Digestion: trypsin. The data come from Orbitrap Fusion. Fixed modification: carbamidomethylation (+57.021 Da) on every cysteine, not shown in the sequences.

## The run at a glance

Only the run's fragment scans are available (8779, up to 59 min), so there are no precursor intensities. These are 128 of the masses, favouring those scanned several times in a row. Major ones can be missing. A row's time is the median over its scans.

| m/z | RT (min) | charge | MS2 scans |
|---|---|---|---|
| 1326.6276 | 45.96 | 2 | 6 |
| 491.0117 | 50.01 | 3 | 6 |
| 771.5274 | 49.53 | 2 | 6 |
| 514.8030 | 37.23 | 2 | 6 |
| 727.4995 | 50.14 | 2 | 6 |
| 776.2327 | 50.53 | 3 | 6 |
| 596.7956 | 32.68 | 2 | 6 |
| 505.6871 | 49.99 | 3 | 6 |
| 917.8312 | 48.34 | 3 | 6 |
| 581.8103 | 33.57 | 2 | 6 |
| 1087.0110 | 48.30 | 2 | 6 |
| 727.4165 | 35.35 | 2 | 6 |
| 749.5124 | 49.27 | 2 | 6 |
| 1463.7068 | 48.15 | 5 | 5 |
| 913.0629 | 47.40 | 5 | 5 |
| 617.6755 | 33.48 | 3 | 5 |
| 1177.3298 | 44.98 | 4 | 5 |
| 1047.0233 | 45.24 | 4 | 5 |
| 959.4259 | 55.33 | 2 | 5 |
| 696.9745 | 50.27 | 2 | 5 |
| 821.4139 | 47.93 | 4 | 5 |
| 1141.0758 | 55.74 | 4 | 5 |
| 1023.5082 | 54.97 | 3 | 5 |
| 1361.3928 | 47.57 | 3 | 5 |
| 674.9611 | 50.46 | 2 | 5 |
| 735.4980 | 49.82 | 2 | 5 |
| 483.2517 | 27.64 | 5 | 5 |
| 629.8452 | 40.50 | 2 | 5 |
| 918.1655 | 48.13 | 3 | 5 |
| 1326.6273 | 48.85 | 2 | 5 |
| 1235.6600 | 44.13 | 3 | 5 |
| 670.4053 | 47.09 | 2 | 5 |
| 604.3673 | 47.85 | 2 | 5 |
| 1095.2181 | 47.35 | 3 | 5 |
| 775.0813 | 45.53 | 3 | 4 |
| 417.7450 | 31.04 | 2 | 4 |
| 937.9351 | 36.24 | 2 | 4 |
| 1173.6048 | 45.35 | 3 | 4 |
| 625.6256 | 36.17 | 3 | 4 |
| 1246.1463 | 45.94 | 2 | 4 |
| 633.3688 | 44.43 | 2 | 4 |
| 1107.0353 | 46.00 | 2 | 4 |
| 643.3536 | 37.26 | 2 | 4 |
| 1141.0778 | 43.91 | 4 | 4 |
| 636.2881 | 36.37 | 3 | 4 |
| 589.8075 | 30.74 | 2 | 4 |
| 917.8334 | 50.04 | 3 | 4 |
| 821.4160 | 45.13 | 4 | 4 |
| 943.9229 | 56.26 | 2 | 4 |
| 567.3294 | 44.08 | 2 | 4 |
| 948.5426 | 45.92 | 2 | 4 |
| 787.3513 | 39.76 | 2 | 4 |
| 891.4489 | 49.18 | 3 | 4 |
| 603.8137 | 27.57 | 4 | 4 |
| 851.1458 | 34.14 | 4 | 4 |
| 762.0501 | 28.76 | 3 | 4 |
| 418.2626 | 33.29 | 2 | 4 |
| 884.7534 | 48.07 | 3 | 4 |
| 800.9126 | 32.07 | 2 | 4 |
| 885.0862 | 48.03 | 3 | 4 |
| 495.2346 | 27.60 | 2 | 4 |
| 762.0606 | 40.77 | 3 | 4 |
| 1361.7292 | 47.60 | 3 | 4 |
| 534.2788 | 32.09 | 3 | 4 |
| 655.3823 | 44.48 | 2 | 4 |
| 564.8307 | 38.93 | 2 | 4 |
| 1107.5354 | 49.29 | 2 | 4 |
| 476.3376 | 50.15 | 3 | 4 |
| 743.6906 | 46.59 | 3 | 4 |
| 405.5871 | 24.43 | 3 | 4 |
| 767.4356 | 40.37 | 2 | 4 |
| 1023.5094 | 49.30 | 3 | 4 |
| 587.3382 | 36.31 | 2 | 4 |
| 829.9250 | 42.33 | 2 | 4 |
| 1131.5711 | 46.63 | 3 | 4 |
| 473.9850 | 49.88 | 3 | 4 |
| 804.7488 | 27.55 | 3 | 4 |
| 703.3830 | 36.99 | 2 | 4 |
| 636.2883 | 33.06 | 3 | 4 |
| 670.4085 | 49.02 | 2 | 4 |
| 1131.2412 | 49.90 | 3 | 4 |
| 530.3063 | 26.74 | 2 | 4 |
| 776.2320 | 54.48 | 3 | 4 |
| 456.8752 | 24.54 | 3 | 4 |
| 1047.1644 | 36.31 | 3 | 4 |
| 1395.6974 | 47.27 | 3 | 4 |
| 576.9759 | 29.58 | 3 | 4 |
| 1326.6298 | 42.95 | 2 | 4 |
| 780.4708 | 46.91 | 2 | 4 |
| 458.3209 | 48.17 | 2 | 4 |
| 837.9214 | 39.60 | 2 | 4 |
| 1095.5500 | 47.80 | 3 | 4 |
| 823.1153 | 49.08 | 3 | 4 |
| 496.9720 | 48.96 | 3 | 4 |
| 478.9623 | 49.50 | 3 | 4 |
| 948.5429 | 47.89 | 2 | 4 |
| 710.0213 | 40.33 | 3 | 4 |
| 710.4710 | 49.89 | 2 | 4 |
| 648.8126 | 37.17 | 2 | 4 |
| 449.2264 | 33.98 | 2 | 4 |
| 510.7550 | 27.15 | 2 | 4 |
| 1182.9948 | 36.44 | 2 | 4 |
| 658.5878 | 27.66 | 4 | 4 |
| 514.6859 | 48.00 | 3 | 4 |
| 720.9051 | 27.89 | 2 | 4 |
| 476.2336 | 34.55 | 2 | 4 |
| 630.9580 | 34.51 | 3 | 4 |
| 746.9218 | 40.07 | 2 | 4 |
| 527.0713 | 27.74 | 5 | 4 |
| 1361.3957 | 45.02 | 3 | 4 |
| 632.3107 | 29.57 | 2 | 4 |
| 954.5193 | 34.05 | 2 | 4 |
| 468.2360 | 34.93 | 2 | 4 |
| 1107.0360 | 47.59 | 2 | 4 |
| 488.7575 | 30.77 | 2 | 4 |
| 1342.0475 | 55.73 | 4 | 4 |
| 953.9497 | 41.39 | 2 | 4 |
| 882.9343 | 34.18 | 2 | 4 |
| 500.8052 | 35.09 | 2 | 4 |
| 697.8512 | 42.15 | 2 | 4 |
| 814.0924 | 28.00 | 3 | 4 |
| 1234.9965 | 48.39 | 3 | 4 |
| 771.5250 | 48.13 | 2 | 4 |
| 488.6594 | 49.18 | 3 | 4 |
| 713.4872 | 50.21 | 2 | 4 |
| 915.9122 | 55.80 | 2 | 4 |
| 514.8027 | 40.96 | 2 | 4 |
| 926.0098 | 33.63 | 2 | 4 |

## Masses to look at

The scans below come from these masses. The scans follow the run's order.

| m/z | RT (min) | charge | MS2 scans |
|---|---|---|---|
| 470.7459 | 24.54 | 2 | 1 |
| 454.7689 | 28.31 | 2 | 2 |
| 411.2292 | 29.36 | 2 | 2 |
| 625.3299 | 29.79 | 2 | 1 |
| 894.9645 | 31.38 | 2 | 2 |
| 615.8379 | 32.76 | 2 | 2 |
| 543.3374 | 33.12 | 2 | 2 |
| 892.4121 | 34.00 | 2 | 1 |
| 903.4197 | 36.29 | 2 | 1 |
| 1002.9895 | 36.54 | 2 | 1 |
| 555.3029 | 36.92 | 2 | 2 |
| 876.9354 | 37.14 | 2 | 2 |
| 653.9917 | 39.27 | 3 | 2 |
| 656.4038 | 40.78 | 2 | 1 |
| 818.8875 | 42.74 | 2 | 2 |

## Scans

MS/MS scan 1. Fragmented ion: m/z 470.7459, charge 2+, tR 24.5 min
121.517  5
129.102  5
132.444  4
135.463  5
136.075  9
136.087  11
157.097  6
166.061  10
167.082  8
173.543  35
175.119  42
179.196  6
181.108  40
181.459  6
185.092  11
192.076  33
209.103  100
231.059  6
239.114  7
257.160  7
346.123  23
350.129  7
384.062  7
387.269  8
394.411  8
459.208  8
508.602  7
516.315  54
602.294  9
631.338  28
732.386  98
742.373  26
Candidate: AHTDELVR
Conf.: very high
Peak identities: y1+ (175.119), a2+ (181.108), b2+ (209.103), int. HT (239.114), y2-NH3+ (257.160), int. TDE (346.123), y3+ (387.269), int. TDEL (459.208), y4+ (516.315), y5+ (631.338), y6+ (732.386)

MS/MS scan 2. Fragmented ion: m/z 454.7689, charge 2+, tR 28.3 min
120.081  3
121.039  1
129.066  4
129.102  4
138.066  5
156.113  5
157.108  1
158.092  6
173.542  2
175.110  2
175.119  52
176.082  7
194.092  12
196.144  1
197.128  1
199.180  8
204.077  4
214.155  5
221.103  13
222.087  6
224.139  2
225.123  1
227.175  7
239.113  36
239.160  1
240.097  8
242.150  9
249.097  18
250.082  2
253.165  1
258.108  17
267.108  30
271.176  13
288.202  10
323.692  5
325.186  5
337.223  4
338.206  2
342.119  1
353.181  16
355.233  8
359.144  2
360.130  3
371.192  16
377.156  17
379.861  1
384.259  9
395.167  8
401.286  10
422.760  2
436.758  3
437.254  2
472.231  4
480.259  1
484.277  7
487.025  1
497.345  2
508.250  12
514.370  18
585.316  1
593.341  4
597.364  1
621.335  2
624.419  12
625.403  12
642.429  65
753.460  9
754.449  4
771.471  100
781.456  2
Candidate: HEQLLIR
Conf.: very high
Peak identities: y1-H2O+ (157.108), y1-NH3+ (158.092), y1+ (175.119), int. LL-CO (199.180), int. QL-CO (214.155), int. LL (227.175), a2+ (239.113), int. EQ-H2O (240.097), int. QL (242.150), b2-H2O+ (249.097), int. EQ (258.108), b2+ (267.108), y2-NH3+ (271.176), y2+ (288.202), int. EQL-H2O (353.181), int. QLL (355.233), int. EQL (371.192), b3-H2O+ (377.156), y3-NH3+ (384.259), b3+ (395.167), y3+ (401.286), a4+ (480.259), int. EQLL (484.277), y4-NH3+ (497.345), b4+ (508.250), y4+ (514.370), a5+ (593.341), b5+ (621.335), y5-NH3+ (625.403), y5+ (642.429), y6-H2O+ (753.460), y6-NH3+ (754.449), y6+ (771.471)

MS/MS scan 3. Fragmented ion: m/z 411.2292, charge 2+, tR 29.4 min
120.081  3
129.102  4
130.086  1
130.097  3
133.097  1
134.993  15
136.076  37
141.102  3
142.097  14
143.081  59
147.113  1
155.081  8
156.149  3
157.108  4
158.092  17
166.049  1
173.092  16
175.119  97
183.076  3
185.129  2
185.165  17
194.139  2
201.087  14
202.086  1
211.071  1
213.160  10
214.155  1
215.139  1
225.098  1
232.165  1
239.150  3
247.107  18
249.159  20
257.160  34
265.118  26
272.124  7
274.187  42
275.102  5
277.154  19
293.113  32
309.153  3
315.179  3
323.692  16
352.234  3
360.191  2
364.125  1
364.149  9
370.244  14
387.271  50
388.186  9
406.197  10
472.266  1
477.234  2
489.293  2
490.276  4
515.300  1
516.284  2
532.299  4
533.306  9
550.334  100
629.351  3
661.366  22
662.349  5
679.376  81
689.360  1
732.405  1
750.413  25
Candidate: AAEYLVR
Conf.: very high
Peak identities: Imm-Y (136.076), b2+ (143.081), y1-H2O+ (157.108), y1-NH3+ (158.092), int. AE-CO (173.092), y1+ (175.119), int. AE-H2O (183.076), int. LV-CO (185.165), int. AE (201.087), int. LV (213.160), int. YL-CO (249.159), y2-NH3+ (257.160), int. EY-CO (265.118), b3+ (272.124), y2+ (274.187), int. EY-H2O (275.102), int. YL (277.154), int. EY (293.113), int. AEY (364.149), y3-NH3+ (370.244), y3+ (387.271), int. EYL-H2O (388.186), int. EYL (406.197), int. AEYL (477.234), y4-NH3+ (533.306), y4+ (550.334), y5-H2O+ (661.366), y5-NH3+ (662.349), y5+ (679.376), y6-H2O+ (732.405), y6+ (750.413)

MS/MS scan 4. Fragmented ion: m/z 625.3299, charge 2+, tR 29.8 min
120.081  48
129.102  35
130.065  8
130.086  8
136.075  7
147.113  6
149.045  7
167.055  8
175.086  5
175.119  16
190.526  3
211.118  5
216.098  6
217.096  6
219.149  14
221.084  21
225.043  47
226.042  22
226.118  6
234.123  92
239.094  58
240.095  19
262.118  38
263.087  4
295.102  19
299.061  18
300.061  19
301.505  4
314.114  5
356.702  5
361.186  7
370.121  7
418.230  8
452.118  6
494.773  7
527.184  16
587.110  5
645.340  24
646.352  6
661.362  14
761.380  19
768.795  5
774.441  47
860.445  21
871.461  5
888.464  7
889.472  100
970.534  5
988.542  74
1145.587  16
Candidate: NFVDLSRPSSK
Conf.: very high
Peak identities: Imm-F (120.081), y1-H2O+ (129.102), y1-NH3+ (130.086), y1+ (147.113), a2+ (234.123), b2+ (262.118), b3+ (361.186), y4+ (418.230), y9++ (494.773), y6+ (661.362), y7+ (774.441), y8-H2O+ (871.461), y8+ (889.472), y9-H2O+ (970.534), y9+ (988.542)

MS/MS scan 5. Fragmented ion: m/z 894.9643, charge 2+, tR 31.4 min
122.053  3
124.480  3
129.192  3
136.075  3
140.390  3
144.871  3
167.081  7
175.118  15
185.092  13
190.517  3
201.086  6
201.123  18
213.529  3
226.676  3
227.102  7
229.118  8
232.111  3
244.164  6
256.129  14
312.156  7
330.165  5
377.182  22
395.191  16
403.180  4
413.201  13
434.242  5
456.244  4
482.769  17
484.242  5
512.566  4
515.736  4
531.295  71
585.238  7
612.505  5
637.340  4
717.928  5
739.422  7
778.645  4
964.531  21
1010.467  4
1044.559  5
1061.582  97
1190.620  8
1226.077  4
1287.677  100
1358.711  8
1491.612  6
Candidate: EVTTAPEPPQSLNLHR
Conf.: very high
Peak identities: y1+ (175.118), a2+ (201.123), int. PE (227.102), b2+ (229.118), b3-H2O+ (312.156), b3+ (330.165), int. APEP (395.191), b4-H2O+ (413.201), y8++ (482.769), b5-H2O+ (484.242), y9++ (531.295), y6+ (739.422), y8+ (964.531), y9-NH3+ (1044.559), y9+ (1061.582), y10+ (1190.620), y11+ (1287.677), y12+ (1358.711)

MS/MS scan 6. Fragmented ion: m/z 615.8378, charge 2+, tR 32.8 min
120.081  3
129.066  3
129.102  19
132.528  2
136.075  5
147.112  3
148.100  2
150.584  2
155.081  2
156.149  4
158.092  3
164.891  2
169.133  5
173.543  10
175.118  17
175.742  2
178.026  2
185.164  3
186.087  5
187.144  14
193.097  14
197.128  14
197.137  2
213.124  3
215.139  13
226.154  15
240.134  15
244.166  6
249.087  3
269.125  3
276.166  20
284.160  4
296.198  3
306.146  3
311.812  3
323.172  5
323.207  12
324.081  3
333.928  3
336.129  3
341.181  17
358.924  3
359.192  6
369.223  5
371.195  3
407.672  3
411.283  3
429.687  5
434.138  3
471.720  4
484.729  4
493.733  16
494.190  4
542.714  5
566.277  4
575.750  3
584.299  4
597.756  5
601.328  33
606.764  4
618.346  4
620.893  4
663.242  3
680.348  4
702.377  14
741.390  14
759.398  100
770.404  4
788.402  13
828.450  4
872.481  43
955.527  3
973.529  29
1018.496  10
Candidate: GSITLGTPVETR
Conf.: very high
Peak identities: y1-NH3+ (158.092), int. PV-CO (169.133), y1+ (175.118), int. IT-CO (187.144), int. PV (197.128), int. IT (215.139), b3-H2O+ (240.134), y2+ (276.166), b4-H2O+ (341.181), b4+ (359.192), y7-H2O++ (371.195), y5-NH3+ (584.299), y5+ (601.328), y6+ (702.377), y7-H2O+ (741.390), y7+ (759.398), y8+ (872.481), y9+ (973.529)

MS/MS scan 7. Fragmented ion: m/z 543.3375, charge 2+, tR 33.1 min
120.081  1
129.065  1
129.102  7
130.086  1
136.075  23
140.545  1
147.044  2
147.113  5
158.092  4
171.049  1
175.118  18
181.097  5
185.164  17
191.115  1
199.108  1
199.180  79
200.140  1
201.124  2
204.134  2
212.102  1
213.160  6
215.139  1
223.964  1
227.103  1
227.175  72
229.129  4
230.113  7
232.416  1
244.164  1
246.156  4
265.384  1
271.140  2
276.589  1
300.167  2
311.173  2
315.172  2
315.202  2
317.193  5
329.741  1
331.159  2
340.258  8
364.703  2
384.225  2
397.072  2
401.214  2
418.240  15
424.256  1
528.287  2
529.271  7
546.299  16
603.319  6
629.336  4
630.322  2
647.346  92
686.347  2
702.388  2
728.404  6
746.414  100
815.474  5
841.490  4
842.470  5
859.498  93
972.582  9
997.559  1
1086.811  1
Candidate: LLIVTQTAAR
Conf.: very high
Peak identities: y1-NH3+ (158.092), y1+ (175.118), int. IV-CO (185.164), a2+ (199.180), int. VT (201.124), int. TQ-H2O (212.102), int. IV (213.160), b2+ (227.175), y2-NH3+ (229.129), int. TQ (230.113), y2+ (246.156), y3-NH3+ (300.167), y6-H2O++ (315.172), y3+ (317.193), int. TQT (331.159), b3+ (340.258), y7-H2O++ (364.703), y4-NH3+ (401.214), y4+ (418.240), y5-H2O+ (528.287), y5-NH3+ (529.271), y5+ (546.299), y6-H2O+ (629.336), y6-NH3+ (630.322), y6+ (647.346), y7-H2O+ (728.404), y7+ (746.414), y8-H2O+ (841.490), y8-NH3+ (842.470), y8+ (859.498), y9+ (972.582)

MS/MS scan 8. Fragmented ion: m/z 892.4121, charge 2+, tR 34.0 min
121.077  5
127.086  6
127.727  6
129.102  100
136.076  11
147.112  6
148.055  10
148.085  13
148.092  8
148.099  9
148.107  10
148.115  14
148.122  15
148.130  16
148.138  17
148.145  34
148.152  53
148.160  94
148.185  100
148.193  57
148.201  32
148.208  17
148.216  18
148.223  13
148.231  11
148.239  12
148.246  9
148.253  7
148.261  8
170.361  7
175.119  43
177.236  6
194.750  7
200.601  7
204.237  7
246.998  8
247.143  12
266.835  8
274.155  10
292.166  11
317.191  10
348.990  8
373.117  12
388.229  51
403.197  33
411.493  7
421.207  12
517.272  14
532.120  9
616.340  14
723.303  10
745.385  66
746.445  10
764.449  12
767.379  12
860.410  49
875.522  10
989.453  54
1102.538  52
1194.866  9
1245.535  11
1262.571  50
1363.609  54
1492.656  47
Candidate: KYETCLEDEVEAAAR
Conf.: very high
Peak identities: Imm-Y (136.076), y1+ (175.119), b2-H2O+ (274.155), b2+ (292.166), y3+ (317.191), y4+ (388.229), b3-H2O+ (403.197), b3+ (421.207), y5+ (517.272), y6+ (616.340), y7+ (745.385), y8+ (860.410), y9+ (989.453), y10+ (1102.538), y11-NH3+ (1245.535), y11+ (1262.571), y12+ (1363.609), y13+ (1492.656)

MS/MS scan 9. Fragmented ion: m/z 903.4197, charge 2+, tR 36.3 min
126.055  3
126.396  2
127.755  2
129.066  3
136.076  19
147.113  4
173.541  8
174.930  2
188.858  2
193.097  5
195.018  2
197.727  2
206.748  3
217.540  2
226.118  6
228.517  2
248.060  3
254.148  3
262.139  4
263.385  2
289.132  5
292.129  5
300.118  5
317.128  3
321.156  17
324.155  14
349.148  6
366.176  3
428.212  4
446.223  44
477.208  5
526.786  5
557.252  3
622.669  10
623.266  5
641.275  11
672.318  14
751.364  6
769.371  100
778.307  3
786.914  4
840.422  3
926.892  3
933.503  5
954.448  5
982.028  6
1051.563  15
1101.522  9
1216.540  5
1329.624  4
Candidate: AGGYQLDFGGAPPEPSDK
Conf.: very high
Peak identities: b2+ (129.066), Imm-Y (136.076), y1+ (147.113), int. GAP (226.118), y2+ (262.139), int. YQ (292.129), int. PSD (300.118), a4+ (321.156), int. PPE (324.155), b4+ (349.148), y4-H2O+ (428.212), y4+ (446.223), b5+ (477.208), y5-H2O+ (557.252), int. PPEPSD (623.266), y6+ (672.318), y7-H2O+ (751.364), y7+ (769.371), y10+ (954.448), y11+ (1101.522), y12+ (1216.540), y13+ (1329.624)

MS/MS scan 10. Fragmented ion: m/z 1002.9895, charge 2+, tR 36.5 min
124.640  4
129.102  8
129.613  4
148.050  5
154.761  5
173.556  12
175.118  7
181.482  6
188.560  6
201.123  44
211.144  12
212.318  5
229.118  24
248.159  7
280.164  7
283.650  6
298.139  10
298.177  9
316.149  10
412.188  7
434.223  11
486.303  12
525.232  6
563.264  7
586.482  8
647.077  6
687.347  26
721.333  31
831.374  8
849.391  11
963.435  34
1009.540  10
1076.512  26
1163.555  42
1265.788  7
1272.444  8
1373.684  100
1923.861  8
Candidate: DLSSTGAPLSLNQSAEDATK
Conf.: very high
Peak identities: y1-H2O+ (129.102), a2+ (201.123), int. PL (211.144), b2+ (229.118), y2+ (248.159), int. PLS-H2O (280.164), b3-H2O+ (298.139), int. PLS (298.177), b3+ (316.149), y4+ (434.223), y5+ (563.264), y13++ (687.347), y7+ (721.333), y8-H2O+ (831.374), y8+ (849.391), y9+ (963.435), y10+ (1076.512), y11+ (1163.555), y13+ (1373.684)

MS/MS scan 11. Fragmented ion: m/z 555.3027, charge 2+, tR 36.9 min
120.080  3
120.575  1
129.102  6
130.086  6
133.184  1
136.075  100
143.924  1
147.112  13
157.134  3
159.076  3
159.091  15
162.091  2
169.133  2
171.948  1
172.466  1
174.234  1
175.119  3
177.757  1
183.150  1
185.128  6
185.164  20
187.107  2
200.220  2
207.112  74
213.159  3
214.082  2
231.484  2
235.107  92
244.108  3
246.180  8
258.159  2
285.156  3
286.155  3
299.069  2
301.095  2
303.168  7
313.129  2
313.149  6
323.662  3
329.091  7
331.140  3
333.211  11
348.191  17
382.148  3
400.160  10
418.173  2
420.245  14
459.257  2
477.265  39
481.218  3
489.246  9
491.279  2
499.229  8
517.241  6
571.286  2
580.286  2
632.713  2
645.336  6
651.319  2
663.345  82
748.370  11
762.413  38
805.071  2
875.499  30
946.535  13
Candidate: YALVWGSSVK
Conf.: very high
Peak identities: y1-H2O+ (129.102), y1-NH3+ (130.086), Imm-Y (136.075), y1+ (147.112), int. AL-CO (157.134), Imm-W (159.091), int. AL (185.128), int. LV-CO (185.164), int. SV (187.107), a2+ (207.112), int. LV (213.159), b2+ (235.107), int. WG (244.108), y2+ (246.180), int. VW-CO (258.159), int. VW (286.155), int. WGS-H2O (313.129), y6-NH3++ (323.662), int. WGS (331.140), y3+ (333.211), b3+ (348.191), int. WGSS (418.173), y4+ (420.245), y5-H2O+ (459.257), y5+ (477.265), y6-H2O+ (645.336), y6+ (663.345), y7+ (762.413), y8+ (875.499), y9+ (946.535)

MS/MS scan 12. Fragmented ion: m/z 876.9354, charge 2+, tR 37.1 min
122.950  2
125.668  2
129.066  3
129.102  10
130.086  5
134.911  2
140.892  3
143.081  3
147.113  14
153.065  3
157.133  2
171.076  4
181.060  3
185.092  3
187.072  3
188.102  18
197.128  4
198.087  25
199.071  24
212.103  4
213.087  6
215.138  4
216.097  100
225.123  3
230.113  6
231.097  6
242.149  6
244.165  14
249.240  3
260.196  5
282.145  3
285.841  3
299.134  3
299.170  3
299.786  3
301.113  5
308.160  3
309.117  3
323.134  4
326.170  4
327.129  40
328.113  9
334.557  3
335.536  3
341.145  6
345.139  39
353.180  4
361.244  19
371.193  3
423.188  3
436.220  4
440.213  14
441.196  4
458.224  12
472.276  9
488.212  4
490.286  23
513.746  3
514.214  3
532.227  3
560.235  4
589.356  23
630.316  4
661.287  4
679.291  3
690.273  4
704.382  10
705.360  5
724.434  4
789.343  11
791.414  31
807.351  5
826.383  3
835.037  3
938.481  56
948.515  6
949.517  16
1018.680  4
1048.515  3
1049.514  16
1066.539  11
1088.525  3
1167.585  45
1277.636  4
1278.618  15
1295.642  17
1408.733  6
Candidate: NTELQTQFSDVETLK
Conf.: very high
Peak identities: y1-H2O+ (129.102), y1-NH3+ (130.086), y1+ (147.113), a2+ (188.102), int. TL-H2O (197.128), b2-H2O+ (198.087), b2-NH3+ (199.071), int. QT-H2O (212.103), int. TE-H2O (213.087), int. TL (215.138), b2+ (216.097), int. QT (230.113), int. TE (231.097), int. LQ (242.149), y2+ (260.196), b3-H2O+ (327.129), b3-NH3+ (328.113), b3+ (345.139), int. ELQ-H2O (353.180), y3+ (361.244), int. ELQ (371.193), b4-H2O+ (440.213), b4-NH3+ (441.196), b4+ (458.224), y4-H2O+ (472.276), y4+ (490.286), y5+ (589.356), y6+ (704.382), y7+ (791.414), y8+ (938.481), y9-NH3+ (1049.514), y9+ (1066.539), y10+ (1167.585), y11-H2O+ (1277.636), y11-NH3+ (1278.618), y11+ (1295.642), y12+ (1408.733)

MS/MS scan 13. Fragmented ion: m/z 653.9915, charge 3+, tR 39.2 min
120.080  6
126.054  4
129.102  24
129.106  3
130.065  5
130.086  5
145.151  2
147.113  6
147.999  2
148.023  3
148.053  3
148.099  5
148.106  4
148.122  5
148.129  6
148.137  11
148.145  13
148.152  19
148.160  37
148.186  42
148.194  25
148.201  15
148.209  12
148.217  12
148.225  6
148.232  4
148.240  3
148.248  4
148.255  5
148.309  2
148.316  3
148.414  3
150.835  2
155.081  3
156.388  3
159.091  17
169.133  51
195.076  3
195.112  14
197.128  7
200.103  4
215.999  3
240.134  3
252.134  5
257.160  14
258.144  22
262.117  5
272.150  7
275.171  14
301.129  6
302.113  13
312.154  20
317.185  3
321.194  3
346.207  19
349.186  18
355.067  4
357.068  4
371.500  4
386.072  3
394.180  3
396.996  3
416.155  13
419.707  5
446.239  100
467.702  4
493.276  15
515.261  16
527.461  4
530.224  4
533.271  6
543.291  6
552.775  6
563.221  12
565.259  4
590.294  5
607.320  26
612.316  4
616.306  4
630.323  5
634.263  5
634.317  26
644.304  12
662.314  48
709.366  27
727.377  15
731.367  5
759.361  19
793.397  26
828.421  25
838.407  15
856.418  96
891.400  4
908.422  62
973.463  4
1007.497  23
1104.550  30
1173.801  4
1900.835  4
Candidate: PPPPGPPSEPVDWNFAQK
Conf.: very high
Peak identities: Imm-F (120.080), y1-H2O+ (129.102), y1-NH3+ (130.086), y1+ (147.113), int. PG (155.081), Imm-W (159.091), int. PV-CO (169.133), b2+ (195.112), int. PV (197.128), int. AQ (200.103), int. PPG (252.134), y2-H2O+ (257.160), y2-NH3+ (258.144), int. NF (262.117), y2+ (275.171), int. WN (301.129), int. DW (302.113), int. PVD (312.154), y3+ (346.207), int. PPPG (349.186), int. DWN (416.155), b5+ (446.239), y4+ (493.276), int. PPGPPS (533.271), b6+ (543.291), y9++ (552.775), int. DWNF (563.221), int. PGPPSE (565.259), y5-NH3+ (590.294), y5+ (607.320), b8-H2O+ (709.366), b8+ (727.377), y6+ (793.397), a9+ (828.421), b9-H2O+ (838.407), b9+ (856.418), y7-NH3+ (891.400), y7+ (908.422), y8+ (1007.497), y9+ (1104.550)

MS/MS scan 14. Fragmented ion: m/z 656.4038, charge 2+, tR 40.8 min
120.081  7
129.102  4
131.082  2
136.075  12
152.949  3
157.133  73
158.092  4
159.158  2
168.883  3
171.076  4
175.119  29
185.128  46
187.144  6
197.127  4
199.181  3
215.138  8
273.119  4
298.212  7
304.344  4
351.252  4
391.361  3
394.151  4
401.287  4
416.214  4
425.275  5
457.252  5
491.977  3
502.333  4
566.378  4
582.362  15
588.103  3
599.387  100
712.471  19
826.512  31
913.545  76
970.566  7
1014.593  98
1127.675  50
Candidate: AILTSNLPTLIR
Conf.: very high
Peak identities: a2+ (157.133), y1-NH3+ (158.092), y1+ (175.119), b2+ (185.128), int. LT-CO (187.144), int. LT-H2O (197.127), int. LT (215.138), b3+ (298.212), y3+ (401.287), int. LTSN (416.214), int. LPTL (425.275), y4+ (502.333), y5-NH3+ (582.362), y5+ (599.387), y6+ (712.471), y7+ (826.512), y8+ (913.545), y9+ (1014.593), y10+ (1127.675)

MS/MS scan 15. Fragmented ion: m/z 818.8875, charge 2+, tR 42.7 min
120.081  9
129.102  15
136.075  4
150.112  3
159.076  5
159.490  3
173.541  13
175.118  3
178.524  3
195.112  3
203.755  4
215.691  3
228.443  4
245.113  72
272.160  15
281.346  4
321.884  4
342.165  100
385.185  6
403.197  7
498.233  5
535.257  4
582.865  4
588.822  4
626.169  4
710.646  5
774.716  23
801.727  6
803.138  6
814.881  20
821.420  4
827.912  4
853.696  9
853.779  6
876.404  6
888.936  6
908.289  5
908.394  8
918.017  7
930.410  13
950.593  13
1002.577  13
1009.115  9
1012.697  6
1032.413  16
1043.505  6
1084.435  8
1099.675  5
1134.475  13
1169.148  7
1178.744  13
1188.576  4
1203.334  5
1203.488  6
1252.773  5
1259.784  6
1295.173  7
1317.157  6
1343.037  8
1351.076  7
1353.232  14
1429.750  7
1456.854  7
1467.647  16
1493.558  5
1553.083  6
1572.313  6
Candidate: TGLFPASFVQSCPPE
Conf.: low
Peak identities: Imm-F (120.081), b2+ (159.076), y2+ (245.113), b3+ (272.160), y3+ (342.165), int. FPAS (403.197), b8+ (821.420)

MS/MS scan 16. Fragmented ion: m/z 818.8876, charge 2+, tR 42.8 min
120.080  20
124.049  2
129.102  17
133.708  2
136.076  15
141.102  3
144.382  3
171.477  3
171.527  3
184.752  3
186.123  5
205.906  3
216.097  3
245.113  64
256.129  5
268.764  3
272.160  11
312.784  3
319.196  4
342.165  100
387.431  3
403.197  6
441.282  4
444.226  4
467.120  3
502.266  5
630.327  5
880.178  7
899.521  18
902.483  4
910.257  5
Candidate: TGLFPASFVQSCPPE
Conf.: low
Peak identities: Imm-F (120.080), int. QS (216.097), y2+ (245.113), int. PAS (256.129), b3+ (272.160), y3+ (342.165), int. FPAS (403.197), int. PASFV (502.266), int. PASFVQ (630.327), b9-H2O+ (902.483)

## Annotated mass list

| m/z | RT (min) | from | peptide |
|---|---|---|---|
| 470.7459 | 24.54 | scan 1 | AHTDELVR |
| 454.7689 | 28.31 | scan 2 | HEQLLIR |
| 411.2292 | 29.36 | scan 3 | AAEYLVR |
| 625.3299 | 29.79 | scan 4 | NFVDLSRPSSK |
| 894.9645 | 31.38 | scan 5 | EVTTAPEPPQSLNLHR |
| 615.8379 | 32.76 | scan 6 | GSITLGTPVETR |
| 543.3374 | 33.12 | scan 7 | LLIVTQTAAR |
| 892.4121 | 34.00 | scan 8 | KYETCLEDEVEAAAR |
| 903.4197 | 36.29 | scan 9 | AGGYQLDFGGAPPEPSDK |
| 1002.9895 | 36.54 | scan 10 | DLSSTGAPLSLNQSAEDATK |
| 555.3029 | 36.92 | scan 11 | YALVWGSSVK |
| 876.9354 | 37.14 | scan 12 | NTELQTQFSDVETLK |
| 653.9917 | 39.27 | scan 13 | PPPPGPPSEPVDWNFAQK |
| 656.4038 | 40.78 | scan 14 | AILTSNLPTLIR |
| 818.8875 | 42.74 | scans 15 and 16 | TGLFPASFVQSCPPE (uncertain) |